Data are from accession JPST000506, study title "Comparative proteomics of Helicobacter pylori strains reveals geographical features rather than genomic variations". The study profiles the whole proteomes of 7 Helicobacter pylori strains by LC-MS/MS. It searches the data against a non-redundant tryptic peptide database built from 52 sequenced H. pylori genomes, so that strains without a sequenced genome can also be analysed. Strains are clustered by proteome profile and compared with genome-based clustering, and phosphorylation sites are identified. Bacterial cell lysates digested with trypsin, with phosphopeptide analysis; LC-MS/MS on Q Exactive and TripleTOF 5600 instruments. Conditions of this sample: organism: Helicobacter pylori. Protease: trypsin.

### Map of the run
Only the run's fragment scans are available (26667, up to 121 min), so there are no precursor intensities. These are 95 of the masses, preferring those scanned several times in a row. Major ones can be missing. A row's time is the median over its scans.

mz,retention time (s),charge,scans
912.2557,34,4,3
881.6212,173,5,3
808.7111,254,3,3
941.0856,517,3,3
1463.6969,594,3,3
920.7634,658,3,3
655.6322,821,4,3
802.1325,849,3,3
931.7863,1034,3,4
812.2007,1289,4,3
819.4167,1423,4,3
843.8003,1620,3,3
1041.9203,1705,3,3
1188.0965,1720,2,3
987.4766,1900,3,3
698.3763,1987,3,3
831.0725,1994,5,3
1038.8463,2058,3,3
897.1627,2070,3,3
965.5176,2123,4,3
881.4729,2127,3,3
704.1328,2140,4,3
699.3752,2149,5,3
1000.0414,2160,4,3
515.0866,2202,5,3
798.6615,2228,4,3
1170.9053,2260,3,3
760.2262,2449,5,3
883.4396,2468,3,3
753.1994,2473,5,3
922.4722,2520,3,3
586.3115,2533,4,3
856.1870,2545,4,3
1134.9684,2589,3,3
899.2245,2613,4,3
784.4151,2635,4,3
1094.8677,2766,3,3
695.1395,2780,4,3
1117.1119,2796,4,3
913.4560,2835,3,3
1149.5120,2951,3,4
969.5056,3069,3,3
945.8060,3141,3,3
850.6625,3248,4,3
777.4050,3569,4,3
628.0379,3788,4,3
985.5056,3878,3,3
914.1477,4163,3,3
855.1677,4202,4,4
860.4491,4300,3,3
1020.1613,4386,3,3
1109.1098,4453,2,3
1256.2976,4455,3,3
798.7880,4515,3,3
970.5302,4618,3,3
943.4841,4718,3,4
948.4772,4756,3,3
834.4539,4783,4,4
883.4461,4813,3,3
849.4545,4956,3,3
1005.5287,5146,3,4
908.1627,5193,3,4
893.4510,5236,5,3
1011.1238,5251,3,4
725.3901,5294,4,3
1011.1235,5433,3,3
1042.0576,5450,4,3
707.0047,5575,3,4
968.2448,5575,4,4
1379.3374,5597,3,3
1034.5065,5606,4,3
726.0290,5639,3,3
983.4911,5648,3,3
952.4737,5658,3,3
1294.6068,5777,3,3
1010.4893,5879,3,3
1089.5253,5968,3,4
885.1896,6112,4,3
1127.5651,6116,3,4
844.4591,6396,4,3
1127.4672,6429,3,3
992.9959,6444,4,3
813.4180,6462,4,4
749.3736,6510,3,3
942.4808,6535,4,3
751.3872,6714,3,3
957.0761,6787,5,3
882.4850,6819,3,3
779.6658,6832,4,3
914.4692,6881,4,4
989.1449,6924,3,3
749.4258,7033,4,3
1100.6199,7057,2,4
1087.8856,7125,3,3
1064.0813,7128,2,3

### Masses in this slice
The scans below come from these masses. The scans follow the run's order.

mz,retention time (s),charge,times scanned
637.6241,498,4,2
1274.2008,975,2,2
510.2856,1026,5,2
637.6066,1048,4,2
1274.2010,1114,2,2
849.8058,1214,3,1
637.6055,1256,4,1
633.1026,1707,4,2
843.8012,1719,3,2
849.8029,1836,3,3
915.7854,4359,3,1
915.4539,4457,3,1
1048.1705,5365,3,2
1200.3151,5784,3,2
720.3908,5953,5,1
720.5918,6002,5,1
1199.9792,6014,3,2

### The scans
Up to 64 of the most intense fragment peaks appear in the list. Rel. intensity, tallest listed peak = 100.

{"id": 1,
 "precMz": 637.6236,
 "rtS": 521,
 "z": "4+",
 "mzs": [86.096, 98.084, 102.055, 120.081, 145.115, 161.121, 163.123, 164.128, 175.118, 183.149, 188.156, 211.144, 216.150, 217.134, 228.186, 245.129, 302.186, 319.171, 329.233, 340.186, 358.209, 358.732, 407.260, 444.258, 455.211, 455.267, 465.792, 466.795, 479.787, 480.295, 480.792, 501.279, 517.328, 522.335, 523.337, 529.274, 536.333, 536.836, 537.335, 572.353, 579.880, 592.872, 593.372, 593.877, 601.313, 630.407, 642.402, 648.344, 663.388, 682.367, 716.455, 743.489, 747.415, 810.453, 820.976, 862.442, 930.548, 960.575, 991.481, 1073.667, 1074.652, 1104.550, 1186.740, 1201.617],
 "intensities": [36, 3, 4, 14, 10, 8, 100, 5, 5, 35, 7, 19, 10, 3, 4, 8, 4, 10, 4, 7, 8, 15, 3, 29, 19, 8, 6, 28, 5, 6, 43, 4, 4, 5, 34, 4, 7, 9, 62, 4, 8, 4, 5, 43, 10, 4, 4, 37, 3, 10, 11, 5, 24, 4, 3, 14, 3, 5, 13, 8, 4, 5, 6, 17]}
Peaks accounted for: 86.096 [Imm-L/I] | 102.055 [Imm-E] | 120.081 [Imm-F] | 175.118 [y1] | 245.129 [y2-NH3] | 319.171 [y3] | 479.787 [b6^2] | 536.333 [b7^2] | 536.836 [b7^2 iso1] | 592.872 [b8^2] | 593.372 [b8^2 iso1] | 682.367 [y12^2] | 1104.550 [y10-H2O]
Putative IDs: {"[iTRAQ4plex]-EAIDK[iTRAQ4plex]LILIQAC[Carbamidomethyl]VRGFLGSR": 0.30}

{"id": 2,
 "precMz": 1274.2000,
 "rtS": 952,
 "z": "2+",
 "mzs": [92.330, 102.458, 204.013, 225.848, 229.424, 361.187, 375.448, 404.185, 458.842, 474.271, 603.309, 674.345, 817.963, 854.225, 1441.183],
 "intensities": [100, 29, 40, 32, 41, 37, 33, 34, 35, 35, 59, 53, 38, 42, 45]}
Peaks accounted for: 361.187 [b2] | 474.271 [b3] | 603.309 [b4] | 674.345 [b5]
Putative IDs: {"[iTRAQ4plex]-SELEAFEVALENVRPTVEVK[iTRAQ4plex]": 0.60}

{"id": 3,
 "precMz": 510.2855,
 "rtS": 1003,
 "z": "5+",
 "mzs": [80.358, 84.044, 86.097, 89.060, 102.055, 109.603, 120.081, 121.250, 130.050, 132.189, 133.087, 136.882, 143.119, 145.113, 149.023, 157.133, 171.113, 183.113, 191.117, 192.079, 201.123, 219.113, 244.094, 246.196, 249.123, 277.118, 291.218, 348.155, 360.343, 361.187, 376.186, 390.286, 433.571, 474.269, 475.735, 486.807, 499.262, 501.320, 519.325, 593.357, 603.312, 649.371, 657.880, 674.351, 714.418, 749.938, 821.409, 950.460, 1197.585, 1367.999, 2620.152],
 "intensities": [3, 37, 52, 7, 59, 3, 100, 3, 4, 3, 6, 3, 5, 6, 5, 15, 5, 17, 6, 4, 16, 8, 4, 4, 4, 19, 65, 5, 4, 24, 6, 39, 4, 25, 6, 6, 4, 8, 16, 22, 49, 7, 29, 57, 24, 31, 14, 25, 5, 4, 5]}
Peaks accounted for: 84.044 [Imm-E-H2O] | 86.097 [Imm-L/I] | 102.055 [Imm-E] | 120.081 [Imm-F] | 143.119 [int. VA-CO] | 171.113 [int. VA] | 183.113 [int. TV-H2O] | 191.117 [int. AF-CO] | 201.123 [int. TV] | 219.113 [int. AF] | 244.094 [int. EN] | 249.123 [int. FE-CO] | 277.118 [int. FE] | 291.218 [y1] | 348.155 [int. EAF] | 361.187 [b2] | 376.186 [int. FEV] | 390.286 [y2] | 474.269 [b3] | 486.807 [y7^2] | 499.262 [int. ENVR] | 501.320 [y3-H2O] | 519.325 [y3] | 593.357 [y9^2] | 603.312 [b4] | 649.371 [y10-NH3^2] | 657.880 [y10^2] | 674.351 [b5] | 714.418 [y11^2] | 749.938 [y12^2] | 821.409 [b6] | 950.460 [b7]
Putative IDs: {"[iTRAQ4plex]-SELEAFEVALENVRPTVEVK[iTRAQ4plex]": 0.99}

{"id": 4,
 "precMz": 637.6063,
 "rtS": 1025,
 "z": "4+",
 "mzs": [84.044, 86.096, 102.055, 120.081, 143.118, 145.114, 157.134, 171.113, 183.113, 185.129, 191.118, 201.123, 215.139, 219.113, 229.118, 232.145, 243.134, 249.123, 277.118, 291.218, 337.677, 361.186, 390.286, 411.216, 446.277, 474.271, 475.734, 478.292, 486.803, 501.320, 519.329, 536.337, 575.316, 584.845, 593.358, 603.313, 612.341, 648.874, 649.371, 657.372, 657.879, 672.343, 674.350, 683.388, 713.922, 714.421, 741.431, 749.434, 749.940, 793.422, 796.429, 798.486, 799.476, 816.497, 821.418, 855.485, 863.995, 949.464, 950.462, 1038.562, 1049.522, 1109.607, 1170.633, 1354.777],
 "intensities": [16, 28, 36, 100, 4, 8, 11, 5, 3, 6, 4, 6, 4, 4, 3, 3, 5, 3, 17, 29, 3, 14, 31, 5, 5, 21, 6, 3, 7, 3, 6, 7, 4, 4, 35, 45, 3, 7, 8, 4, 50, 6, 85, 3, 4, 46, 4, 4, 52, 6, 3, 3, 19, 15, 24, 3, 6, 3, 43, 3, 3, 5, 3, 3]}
The same neutral mass as scan 3, at another charge and at about the same time. Shared peaks include that scan's y1, y2, y3, y7^2, y9^2, y10^2, y11^2 and y12^2.
Peaks accounted for: 84.044 [Imm-E-H2O] | 86.096 [Imm-L/I] | 102.055 [Imm-E] | 120.081 [Imm-F] | 143.118 [int. VA-CO] | 157.134 [int. AL-CO] | 171.113 [int. VA] | 183.113 [int. TV-H2O] | 185.129 [int. AL] | 191.118 [int. AF-CO] | 201.123 [int. TV] | 215.139 [int. EL-CO] | 219.113 [int. AF] | 229.118 [int. EV] | 232.145 [b1] | 243.134 [int. EL] | 249.123 [int. FE-CO] | 277.118 [int. FE] | 291.218 [y1] | 361.186 [b2] | 390.286 [y2] | 446.277 [a3] | 474.271 [b3] | 478.292 [y7-NH3^2] | 486.803 [y7^2] | 501.320 [y3-H2O] | 519.329 [y3] | 536.337 [y8^2] | 575.316 [a4] | 584.845 [y9-NH3^2] | 593.358 [y9^2] | 603.313 [b4] | 648.874 [y10-H2O^2] | 649.371 [y10-NH3^2] | 657.879 [y10^2] | 674.350 [b5] | 714.421 [y11^2] | 741.431 [y12-NH3^2] | 749.940 [y12^2] | 793.422 [a6] | 798.486 [y6-H2O] | 799.476 [y13^2] | 816.497 [y6] | 821.418 [b6] | 855.485 [y14-NH3^2] | 863.995 [y14^2] | 950.462 [b7] | 1049.522 [b8]
Putative IDs: {"[iTRAQ4plex]-SELEAFEVALENVRPTVEVK[iTRAQ4plex]": 0.99}

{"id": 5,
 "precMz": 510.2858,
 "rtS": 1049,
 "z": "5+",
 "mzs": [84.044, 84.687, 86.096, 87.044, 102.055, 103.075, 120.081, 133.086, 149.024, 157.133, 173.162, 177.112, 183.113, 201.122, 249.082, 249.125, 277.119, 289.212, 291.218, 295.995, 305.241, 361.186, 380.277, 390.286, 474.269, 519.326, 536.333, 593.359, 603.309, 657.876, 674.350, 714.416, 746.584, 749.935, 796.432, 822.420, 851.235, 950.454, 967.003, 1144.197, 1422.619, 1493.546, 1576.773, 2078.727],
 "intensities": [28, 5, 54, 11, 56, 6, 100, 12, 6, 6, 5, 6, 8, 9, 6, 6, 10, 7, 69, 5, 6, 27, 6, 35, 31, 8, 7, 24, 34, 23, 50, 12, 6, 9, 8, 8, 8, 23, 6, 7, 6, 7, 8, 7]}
The same precursor as scan 3. Recurring here: scan 3's b7, y1, y2, y3, y9^2, y10^2, y11^2 and y12^2.
Peaks accounted for: 84.044 [Imm-E-H2O] | 86.096 [Imm-L/I] | 102.055 [Imm-E] | 120.081 [Imm-F] | 183.113 [int. TV-H2O] | 201.122 [int. TV] | 249.125 [int. FE-CO] | 277.119 [int. FE] | 291.218 [y1] | 361.186 [b2] | 390.286 [y2] | 474.269 [b3] | 519.326 [y3] | 536.333 [y8^2] | 593.359 [y9^2] | 603.309 [b4] | 657.876 [y10^2] | 674.350 [b5] | 714.416 [y11^2] | 749.935 [y12^2] | 950.454 [b7]
Putative IDs: {"[iTRAQ4plex]-SELEAFEVALENVRPTVEVK[iTRAQ4plex]": 0.99}

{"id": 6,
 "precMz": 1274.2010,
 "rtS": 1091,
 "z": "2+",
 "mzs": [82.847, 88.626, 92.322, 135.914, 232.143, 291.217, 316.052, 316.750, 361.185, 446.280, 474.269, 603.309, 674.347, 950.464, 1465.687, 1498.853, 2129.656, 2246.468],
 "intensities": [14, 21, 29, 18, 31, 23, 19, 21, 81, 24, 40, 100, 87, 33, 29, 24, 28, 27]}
Same neutral mass as scan 3, at another charge. The peaks in common include that scan's b2, b3, b4, b5, b7 and y1.
Peaks accounted for: 232.143 [b1] | 291.217 [y1] | 361.185 [b2] | 446.280 [a3] | 474.269 [b3] | 603.309 [b4] | 674.347 [b5] | 950.464 [b7] | 1498.853 [y12]
Putative IDs: {"[iTRAQ4plex]-SELEAFEVALENVRPTVEVK[iTRAQ4plex]": 0.90}

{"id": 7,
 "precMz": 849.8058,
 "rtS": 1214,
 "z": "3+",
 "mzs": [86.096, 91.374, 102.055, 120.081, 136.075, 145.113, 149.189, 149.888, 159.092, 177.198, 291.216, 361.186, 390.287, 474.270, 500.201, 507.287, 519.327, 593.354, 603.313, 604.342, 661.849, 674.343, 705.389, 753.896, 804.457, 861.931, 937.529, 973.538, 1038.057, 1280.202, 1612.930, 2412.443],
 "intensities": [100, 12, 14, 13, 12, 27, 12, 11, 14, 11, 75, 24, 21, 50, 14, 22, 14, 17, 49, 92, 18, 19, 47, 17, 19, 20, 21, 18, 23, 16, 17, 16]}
Same neutral mass as scan 4, at another charge, but 3 min later. Shared peaks include scan 4's b2, b3, b4, b5, y1, y2, y3 and y9^2.
Peaks accounted for: 86.096 [Imm-L/I] | 102.055 [Imm-E] | 120.081 [Imm-F] | 291.216 [y1] | 361.186 [b2] | 390.287 [y2] | 474.270 [b3] | 519.327 [y3] | 593.354 [y9^2] | 603.313 [b4] | 674.343 [b5] | 937.529 [y15^2]
Putative IDs: {"[iTRAQ4plex]-SELEAFEVALENVRPTVEVK[iTRAQ4plex]": 0.90}

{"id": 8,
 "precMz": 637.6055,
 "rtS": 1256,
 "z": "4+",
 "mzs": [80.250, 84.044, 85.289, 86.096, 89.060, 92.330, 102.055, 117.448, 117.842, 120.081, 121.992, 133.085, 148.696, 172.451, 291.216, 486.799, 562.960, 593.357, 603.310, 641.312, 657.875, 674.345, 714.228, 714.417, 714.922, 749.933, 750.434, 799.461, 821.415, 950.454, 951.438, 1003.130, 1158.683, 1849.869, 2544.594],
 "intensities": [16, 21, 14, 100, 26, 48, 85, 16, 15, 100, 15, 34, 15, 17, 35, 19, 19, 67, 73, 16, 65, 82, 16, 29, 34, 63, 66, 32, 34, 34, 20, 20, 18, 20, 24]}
Same neutral mass as scan 5, at another charge, but 3 min later. Shared peaks include scan 5's b4, b5, b7, y1, y9^2, y10^2, y11^2 and y12^2.
Peaks accounted for: 84.044 [Imm-E-H2O] | 86.096 [Imm-L/I] | 102.055 [Imm-E] | 120.081 [Imm-F] | 291.216 [y1] | 486.799 [y7^2] | 593.357 [y9^2] | 603.310 [b4] | 657.875 [y10^2] | 674.345 [b5] | 714.417 [y11^2] | 714.922 [y11^2 iso1] | 749.933 [y12^2] | 750.434 [y12^2 iso1] | 799.461 [y13^2] | 821.415 [b6] | 950.454 [b7]
Putative IDs: {"[iTRAQ4plex]-SELEAFEVALENVRPTVEVK[iTRAQ4plex]": 0.99}

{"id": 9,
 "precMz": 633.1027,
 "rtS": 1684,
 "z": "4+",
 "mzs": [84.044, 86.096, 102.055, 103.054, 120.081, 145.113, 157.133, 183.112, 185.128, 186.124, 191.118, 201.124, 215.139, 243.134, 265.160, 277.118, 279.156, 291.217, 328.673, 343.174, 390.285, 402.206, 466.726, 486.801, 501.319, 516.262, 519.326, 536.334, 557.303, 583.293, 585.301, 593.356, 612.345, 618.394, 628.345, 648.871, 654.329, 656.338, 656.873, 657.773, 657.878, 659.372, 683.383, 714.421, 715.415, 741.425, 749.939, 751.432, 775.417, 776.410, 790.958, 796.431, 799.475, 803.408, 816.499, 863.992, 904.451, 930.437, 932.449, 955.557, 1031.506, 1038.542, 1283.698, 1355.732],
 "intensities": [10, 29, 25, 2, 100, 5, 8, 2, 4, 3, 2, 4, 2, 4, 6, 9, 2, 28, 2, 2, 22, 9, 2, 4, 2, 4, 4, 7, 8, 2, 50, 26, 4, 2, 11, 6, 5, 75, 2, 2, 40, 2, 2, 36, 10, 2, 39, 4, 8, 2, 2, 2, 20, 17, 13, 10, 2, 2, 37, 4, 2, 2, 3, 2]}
Relative to scan 6, the neutral mass is about 18.01 Da lighter. Shared peaks include that scan's y1. Shifted by that mass: scan 6's b2 to 343.174, b4 to 585.301, b5 to 656.338, b7 to 932.449.
Peaks accounted for: 84.044 [Imm-E-H2O] | 86.096 [Imm-L/I] | 102.055 [Imm-E] | 120.081 [Imm-F] | 157.133 [int. AL-CO] | 183.112 [int. TV-H2O] | 185.128 [int. AL] | 201.124 [int. TV] | 215.139 [int. EL-CO] | 243.134 [int. EL] | 277.118 [int. FE] | 291.217 [y1] | 343.174 [b2] | 390.285 [y2] | 486.801 [y7^2] | 501.319 [y3-H2O] | 519.326 [y3] | 536.334 [y8^2] | 557.303 [a4] | 585.301 [b4] | 593.356 [y9^2] | 618.394 [y4] | 628.345 [a5] | 648.871 [y10-H2O^2] | 656.338 [b5] | 657.878 [y10^2] | 714.421 [y11^2] | 741.425 [y12-NH3^2] | 749.939 [y12^2] | 790.958 [y13-NH3^2] | 799.475 [y13^2] | 803.408 [b6] | 816.499 [y6] | 863.992 [y14^2] | 904.451 [a7] | 932.449 [b7]
Putative IDs: {"[iTRAQ4plex]-S[Dehydrated]ELEAFEVALENVRPTVEVK[iTRAQ4plex]": 0.75, "[iTRAQ4plex]-SE[Dehydrated]LEAFEVALENVRPTVEVK[iTRAQ4plex]": 0.10}
The peaks do not settle the modification site.

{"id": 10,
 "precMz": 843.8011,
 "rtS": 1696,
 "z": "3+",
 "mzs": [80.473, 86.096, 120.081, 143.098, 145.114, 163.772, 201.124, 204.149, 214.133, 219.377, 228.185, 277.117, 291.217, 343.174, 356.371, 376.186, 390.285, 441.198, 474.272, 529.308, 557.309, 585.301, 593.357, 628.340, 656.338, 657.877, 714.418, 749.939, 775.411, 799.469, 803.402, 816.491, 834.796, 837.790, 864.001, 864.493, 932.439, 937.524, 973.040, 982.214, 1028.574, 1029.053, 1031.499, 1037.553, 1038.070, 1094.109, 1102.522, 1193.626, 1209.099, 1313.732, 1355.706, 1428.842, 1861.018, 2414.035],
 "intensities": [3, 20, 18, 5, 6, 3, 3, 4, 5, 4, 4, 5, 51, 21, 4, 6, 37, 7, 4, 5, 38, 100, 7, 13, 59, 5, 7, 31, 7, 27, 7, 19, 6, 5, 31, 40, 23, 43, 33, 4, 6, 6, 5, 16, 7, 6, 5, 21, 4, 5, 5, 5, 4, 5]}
Compared with scan 6, this peptide measures about 18.01 Da lighter. Shared peaks include that scan's y1. Moved by the same mass: that scan's b1 to 214.133, b2 to 343.174, b4 to 585.301, b5 to 656.338, b7 to 932.439.
Peaks accounted for: 86.096 [Imm-L/I] | 120.081 [Imm-F] | 201.124 [int. TV] | 214.133 [b1] | 277.117 [int. FE] | 291.217 [y1] | 343.174 [b2] | 376.186 [int. FEV] | 390.285 [y2] | 585.301 [b4] | 593.357 [y9^2] | 628.340 [a5] | 656.338 [b5] | 657.877 [y10^2] | 714.418 [y11^2] | 749.939 [y12^2] | 775.411 [a6] | 799.469 [y13^2] | 803.402 [b6] | 816.491 [y6] | 837.790 [parent-H2O^3] | 864.001 [y14^2] | 932.439 [b7] | 937.524 [y15^2] | 973.040 [y16^2] | 1028.574 [y17-H2O^2] | 1029.053 [y17-NH3^2] | 1031.499 [b8] | 1037.553 [y17^2] | 1094.109 [y18^2]
Putative IDs: {"[iTRAQ4plex]-S[Dehydrated]ELEAFEVALENVRPTVEVK[iTRAQ4plex]": 0.85}

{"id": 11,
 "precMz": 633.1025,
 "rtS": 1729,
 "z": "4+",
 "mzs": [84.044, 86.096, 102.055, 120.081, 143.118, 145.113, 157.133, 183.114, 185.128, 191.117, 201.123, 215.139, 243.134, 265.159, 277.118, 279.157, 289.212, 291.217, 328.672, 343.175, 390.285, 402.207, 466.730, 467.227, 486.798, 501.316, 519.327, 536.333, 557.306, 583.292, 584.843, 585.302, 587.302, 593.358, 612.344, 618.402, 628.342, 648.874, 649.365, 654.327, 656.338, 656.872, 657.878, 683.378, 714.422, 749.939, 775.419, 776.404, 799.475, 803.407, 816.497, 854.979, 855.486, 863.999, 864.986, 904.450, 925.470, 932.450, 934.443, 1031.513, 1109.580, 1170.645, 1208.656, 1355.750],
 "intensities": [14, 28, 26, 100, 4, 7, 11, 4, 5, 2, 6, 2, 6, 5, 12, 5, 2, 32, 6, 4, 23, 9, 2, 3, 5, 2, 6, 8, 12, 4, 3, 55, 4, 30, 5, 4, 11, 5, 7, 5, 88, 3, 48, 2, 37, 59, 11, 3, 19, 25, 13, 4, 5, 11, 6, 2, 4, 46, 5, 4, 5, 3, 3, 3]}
Same neutral mass as scan 10, at another charge. The peaks in common include scan 10's y2, y6, y9^2, y10^2, y11^2, y12^2, y13^2 and y14^2.
Peaks accounted for: 84.044 [Imm-E-H2O] | 86.096 [Imm-L/I] | 102.055 [Imm-E] | 120.081 [Imm-F] | 157.133 [int. AL-CO] | 183.114 [int. TV-H2O] | 185.128 [int. AL] | 201.123 [int. TV] | 215.139 [int. EL-CO] | 243.134 [int. EL] | 277.118 [int. FE] | 291.217 [y1] | 343.175 [b2] | 390.285 [y2] | 486.798 [y7^2] | 501.316 [y3-H2O] | 519.327 [y3] | 536.333 [y8^2] | 557.306 [a4] | 584.843 [y9-NH3^2] | 585.302 [b4] | 593.358 [y9^2] | 618.402 [y4] | 628.342 [a5] | 648.874 [y10-H2O^2] | 649.365 [y10-NH3^2] | 656.338 [b5] | 657.878 [y10^2] | 714.422 [y11^2] | 749.939 [y12^2] | 799.475 [y13^2] | 803.407 [b6] | 816.497 [y6] | 855.486 [y14-NH3^2] | 863.999 [y14^2] | 904.450 [a7] | 932.450 [b7] | 1031.513 [b8]
Putative IDs: {"[iTRAQ4plex]-S[Dehydrated]ELEAFEVALENVRPTVEVK[iTRAQ4plex]": 0.75, "[iTRAQ4plex]-SE[Dehydrated]LEAFEVALENVRPTVEVK[iTRAQ4plex]": 0.10}
The peaks do not settle the modification site.

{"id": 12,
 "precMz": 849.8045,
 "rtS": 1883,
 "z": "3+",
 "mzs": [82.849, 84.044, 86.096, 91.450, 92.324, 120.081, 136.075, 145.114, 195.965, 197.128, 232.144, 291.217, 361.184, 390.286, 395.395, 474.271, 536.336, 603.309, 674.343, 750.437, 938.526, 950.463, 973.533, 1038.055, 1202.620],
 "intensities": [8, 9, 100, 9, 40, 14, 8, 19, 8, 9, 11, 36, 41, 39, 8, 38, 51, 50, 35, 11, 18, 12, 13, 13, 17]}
Same neutral mass as scan 3, in a different charge state, but 15 min later. Shared peaks include that scan's b2, b3, b4, b5, b7, y1 and y2.
Peaks accounted for: 84.044 [Imm-E-H2O] | 86.096 [Imm-L/I] | 120.081 [Imm-F] | 232.144 [b1] | 291.217 [y1] | 361.184 [b2] | 390.286 [y2] | 474.271 [b3] | 536.336 [y8^2] | 603.309 [b4] | 674.343 [b5] | 950.463 [b7]
Putative IDs: {"[iTRAQ4plex]-SELEAFEVALENVRPTVEVK[iTRAQ4plex]": 0.90}

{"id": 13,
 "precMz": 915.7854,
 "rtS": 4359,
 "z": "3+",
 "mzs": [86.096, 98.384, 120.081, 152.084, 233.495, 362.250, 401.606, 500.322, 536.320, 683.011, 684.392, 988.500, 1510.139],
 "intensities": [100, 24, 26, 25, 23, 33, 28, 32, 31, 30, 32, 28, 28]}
Peaks accounted for: 86.096 [Imm-L/I] | 120.081 [Imm-F] | 362.250 [y2] | 500.322 [b3] | 536.320 [y4] | 684.392 [b5]
Putative IDs: {"[iTRAQ4plex]-LLEPSVGSLFGDDEDDDLFSSAK[iTRAQ4plex] picked at isotope +1": 0.60}

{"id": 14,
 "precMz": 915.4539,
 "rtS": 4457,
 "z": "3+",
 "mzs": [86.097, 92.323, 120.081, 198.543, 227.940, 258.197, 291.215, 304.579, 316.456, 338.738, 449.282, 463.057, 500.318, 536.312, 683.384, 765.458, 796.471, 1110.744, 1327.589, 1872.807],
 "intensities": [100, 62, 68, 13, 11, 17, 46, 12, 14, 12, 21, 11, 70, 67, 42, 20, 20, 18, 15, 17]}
Peaks accounted for: 86.097 [Imm-L/I] | 120.081 [Imm-F] | 258.197 [b1] | 291.215 [y1] | 449.282 [y3] | 500.318 [b3] | 536.312 [y4] | 683.384 [y5] | 765.458 [b6-H2O] | 796.471 [y6]
Putative IDs: {"[iTRAQ4plex]-LLEPSVGSLFGDDEDDDLFSSAK[iTRAQ4plex]": 0.90}

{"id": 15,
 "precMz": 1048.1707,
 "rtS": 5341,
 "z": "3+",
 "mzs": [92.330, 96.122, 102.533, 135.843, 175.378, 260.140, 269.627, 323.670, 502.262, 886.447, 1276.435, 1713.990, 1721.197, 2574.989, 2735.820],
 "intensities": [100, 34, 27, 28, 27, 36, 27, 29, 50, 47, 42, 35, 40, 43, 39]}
Peaks accounted for: 260.140 [b1] | 502.262 [b3] | 886.447 [y15^2]
Putative IDs: {"[iTRAQ4plex]-DLEFTIYDDDDVSPFLEGLEERPQR": 0.60}

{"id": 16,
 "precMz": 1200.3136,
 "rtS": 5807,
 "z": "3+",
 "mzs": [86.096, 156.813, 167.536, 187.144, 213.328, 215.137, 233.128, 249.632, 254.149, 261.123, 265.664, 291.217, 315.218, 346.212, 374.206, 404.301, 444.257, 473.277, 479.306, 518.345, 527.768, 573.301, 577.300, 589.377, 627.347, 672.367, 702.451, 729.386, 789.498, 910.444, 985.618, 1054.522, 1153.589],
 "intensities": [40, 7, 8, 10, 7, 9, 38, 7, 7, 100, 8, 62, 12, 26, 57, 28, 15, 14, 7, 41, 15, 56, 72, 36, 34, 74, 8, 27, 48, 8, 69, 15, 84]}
Peaks accounted for: 86.096 [Imm-L/I] | 187.144 [int. TI-CO] | 215.137 [int. TI] | 233.128 [int. PY-CO] | 254.149 [int. VGP] | 261.123 [int. PY] | 291.217 [y1] | 315.218 [b2] | 374.206 [int. PYI] | 404.301 [y2] | 444.257 [b3] | 473.277 [int. VPYI] | 518.345 [y3] | 573.301 [b4] | 589.377 [y4] | 672.367 [b5] | 702.451 [y5] | 729.386 [b6] | 789.498 [y6] | 985.618 [y8] | 1054.522 [b9] | 1153.589 [b10]
Putative IDs: {"[iTRAQ4plex]-GIEEVGPNNVPYIVATITSN[Deamidated]SAGGQPVSLANLK[iTRAQ4plex]": 0.50, "[iTRAQ4plex]-GIEEVGPNNVPYIVATITSNSAGGQPVSLANLK[iTRAQ4plex] picked at isotope +1": 0.30, "[iTRAQ4plex]-GIEEVGPNNVPYIVATITSNSAGGQ[Deamidated]PVSLANLK[iTRAQ4plex]": 0.10}
Either deamidation, or the instrument picked a heavier isotope.

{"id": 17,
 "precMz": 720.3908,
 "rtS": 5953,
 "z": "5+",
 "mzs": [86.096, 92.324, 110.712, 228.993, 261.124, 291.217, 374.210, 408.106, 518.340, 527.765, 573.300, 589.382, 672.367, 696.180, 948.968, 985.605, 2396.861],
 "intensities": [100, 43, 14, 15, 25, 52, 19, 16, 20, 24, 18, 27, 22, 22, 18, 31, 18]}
Peaks accounted for: 86.096 [Imm-L/I] | 261.124 [int. PY] | 291.217 [y1] | 374.210 [int. PYI] | 518.340 [y3] | 573.300 [b4] | 589.382 [y4] | 672.367 [b5] | 985.605 [y8]
Putative IDs: {"[iTRAQ4plex]-GIEEVGPNNVPYIVATITSNSAGGQPVSLANLK[iTRAQ4plex]": 0.60}

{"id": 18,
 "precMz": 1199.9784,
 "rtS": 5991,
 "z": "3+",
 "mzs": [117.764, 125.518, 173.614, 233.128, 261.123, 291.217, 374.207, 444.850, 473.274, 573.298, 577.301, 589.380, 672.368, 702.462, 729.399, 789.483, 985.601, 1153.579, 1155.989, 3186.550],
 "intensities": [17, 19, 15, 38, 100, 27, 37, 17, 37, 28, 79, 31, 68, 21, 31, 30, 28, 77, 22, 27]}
Peaks accounted for: 233.128 [int. PY-CO] | 261.123 [int. PY] | 291.217 [y1] | 374.207 [int. PYI] | 473.274 [int. VPYI] | 573.298 [b4] | 589.380 [y4] | 672.368 [b5] | 702.462 [y5] | 729.399 [b6] | 789.483 [y6] | 985.601 [y8] | 1153.579 [b10]
Putative IDs: {"[iTRAQ4plex]-GIEEVGPNNVPYIVATITSNSAGGQPVSLANLK[iTRAQ4plex]": 0.90}

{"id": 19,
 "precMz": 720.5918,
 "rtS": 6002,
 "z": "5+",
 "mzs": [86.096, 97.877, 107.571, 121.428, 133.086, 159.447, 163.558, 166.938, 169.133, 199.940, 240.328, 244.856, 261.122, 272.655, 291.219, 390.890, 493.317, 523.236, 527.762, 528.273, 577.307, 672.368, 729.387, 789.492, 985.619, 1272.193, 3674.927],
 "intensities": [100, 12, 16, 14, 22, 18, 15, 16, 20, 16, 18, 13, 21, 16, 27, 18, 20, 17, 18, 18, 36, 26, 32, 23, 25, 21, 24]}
Peaks accounted for: 86.096 [Imm-L/I] | 261.122 [int. PY] | 291.219 [y1] | 493.317 [y8^2] | 672.368 [b5] | 729.387 [b6] | 789.492 [y6] | 985.619 [y8]
Putative IDs: {"[iTRAQ4plex]-GIEEVGPNNVPYIVATITSN[Deamidated]SAGGQPVSLANLK[iTRAQ4plex]": 0.25, "[iTRAQ4plex]-GIEEVGPNNVPYIVATITSNSAGGQPVSLANLK[iTRAQ4plex] picked at isotope +1": 0.25, "[iTRAQ4plex]-GIEEVGPNNVPYIVATITSNSAGGQ[Deamidated]PVSLANLK[iTRAQ4plex]": 0.10}
Either deamidation, or the instrument picked a heavier isotope.

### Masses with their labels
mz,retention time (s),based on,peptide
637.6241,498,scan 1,[iTRAQ4plex]-EAIDK[iTRAQ4plex]LILIQAC[Carbamidomethyl]VRGFLGSR (only a guess)
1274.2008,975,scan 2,[iTRAQ4plex]-SELEAFEVALENVRPTVEVK[iTRAQ4plex] (uncertain)
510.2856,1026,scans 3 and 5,[iTRAQ4plex]-SELEAFEVALENVRPTVEVK[iTRAQ4plex]
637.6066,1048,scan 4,[iTRAQ4plex]-SELEAFEVALENVRPTVEVK[iTRAQ4plex]
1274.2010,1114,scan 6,[iTRAQ4plex]-SELEAFEVALENVRPTVEVK[iTRAQ4plex]
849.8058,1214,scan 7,[iTRAQ4plex]-SELEAFEVALENVRPTVEVK[iTRAQ4plex]
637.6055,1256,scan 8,[iTRAQ4plex]-SELEAFEVALENVRPTVEVK[iTRAQ4plex]
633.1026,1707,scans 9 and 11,[iTRAQ4plex]-S[Dehydrated]ELEAFEVALENVRPTVEVK[iTRAQ4plex] (site uncertain)
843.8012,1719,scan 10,[iTRAQ4plex]-S[Dehydrated]ELEAFEVALENVRPTVEVK[iTRAQ4plex]
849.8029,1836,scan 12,[iTRAQ4plex]-SELEAFEVALENVRPTVEVK[iTRAQ4plex]
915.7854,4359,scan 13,[iTRAQ4plex]-LLEPSVGSLFGDDEDDDLFSSAK[iTRAQ4plex] picked at isotope +1 (uncertain)
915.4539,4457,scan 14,[iTRAQ4plex]-LLEPSVGSLFGDDEDDDLFSSAK[iTRAQ4plex]
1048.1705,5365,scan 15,[iTRAQ4plex]-DLEFTIYDDDDVSPFLEGLEERPQR (uncertain)
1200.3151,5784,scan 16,[iTRAQ4plex]-GIEEVGPNNVPYIVATITSN[Deamidated]SAGGQPVSLANLK[iTRAQ4plex] (uncertain)
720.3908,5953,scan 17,[iTRAQ4plex]-GIEEVGPNNVPYIVATITSNSAGGQPVSLANLK[iTRAQ4plex] (uncertain)
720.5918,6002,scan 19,[iTRAQ4plex]-GIEEVGPNNVPYIVATITSN[Deamidated]SAGGQPVSLANLK[iTRAQ4plex] (only a guess)
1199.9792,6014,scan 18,[iTRAQ4plex]-GIEEVGPNNVPYIVATITSNSAGGQPVSLANLK[iTRAQ4plex]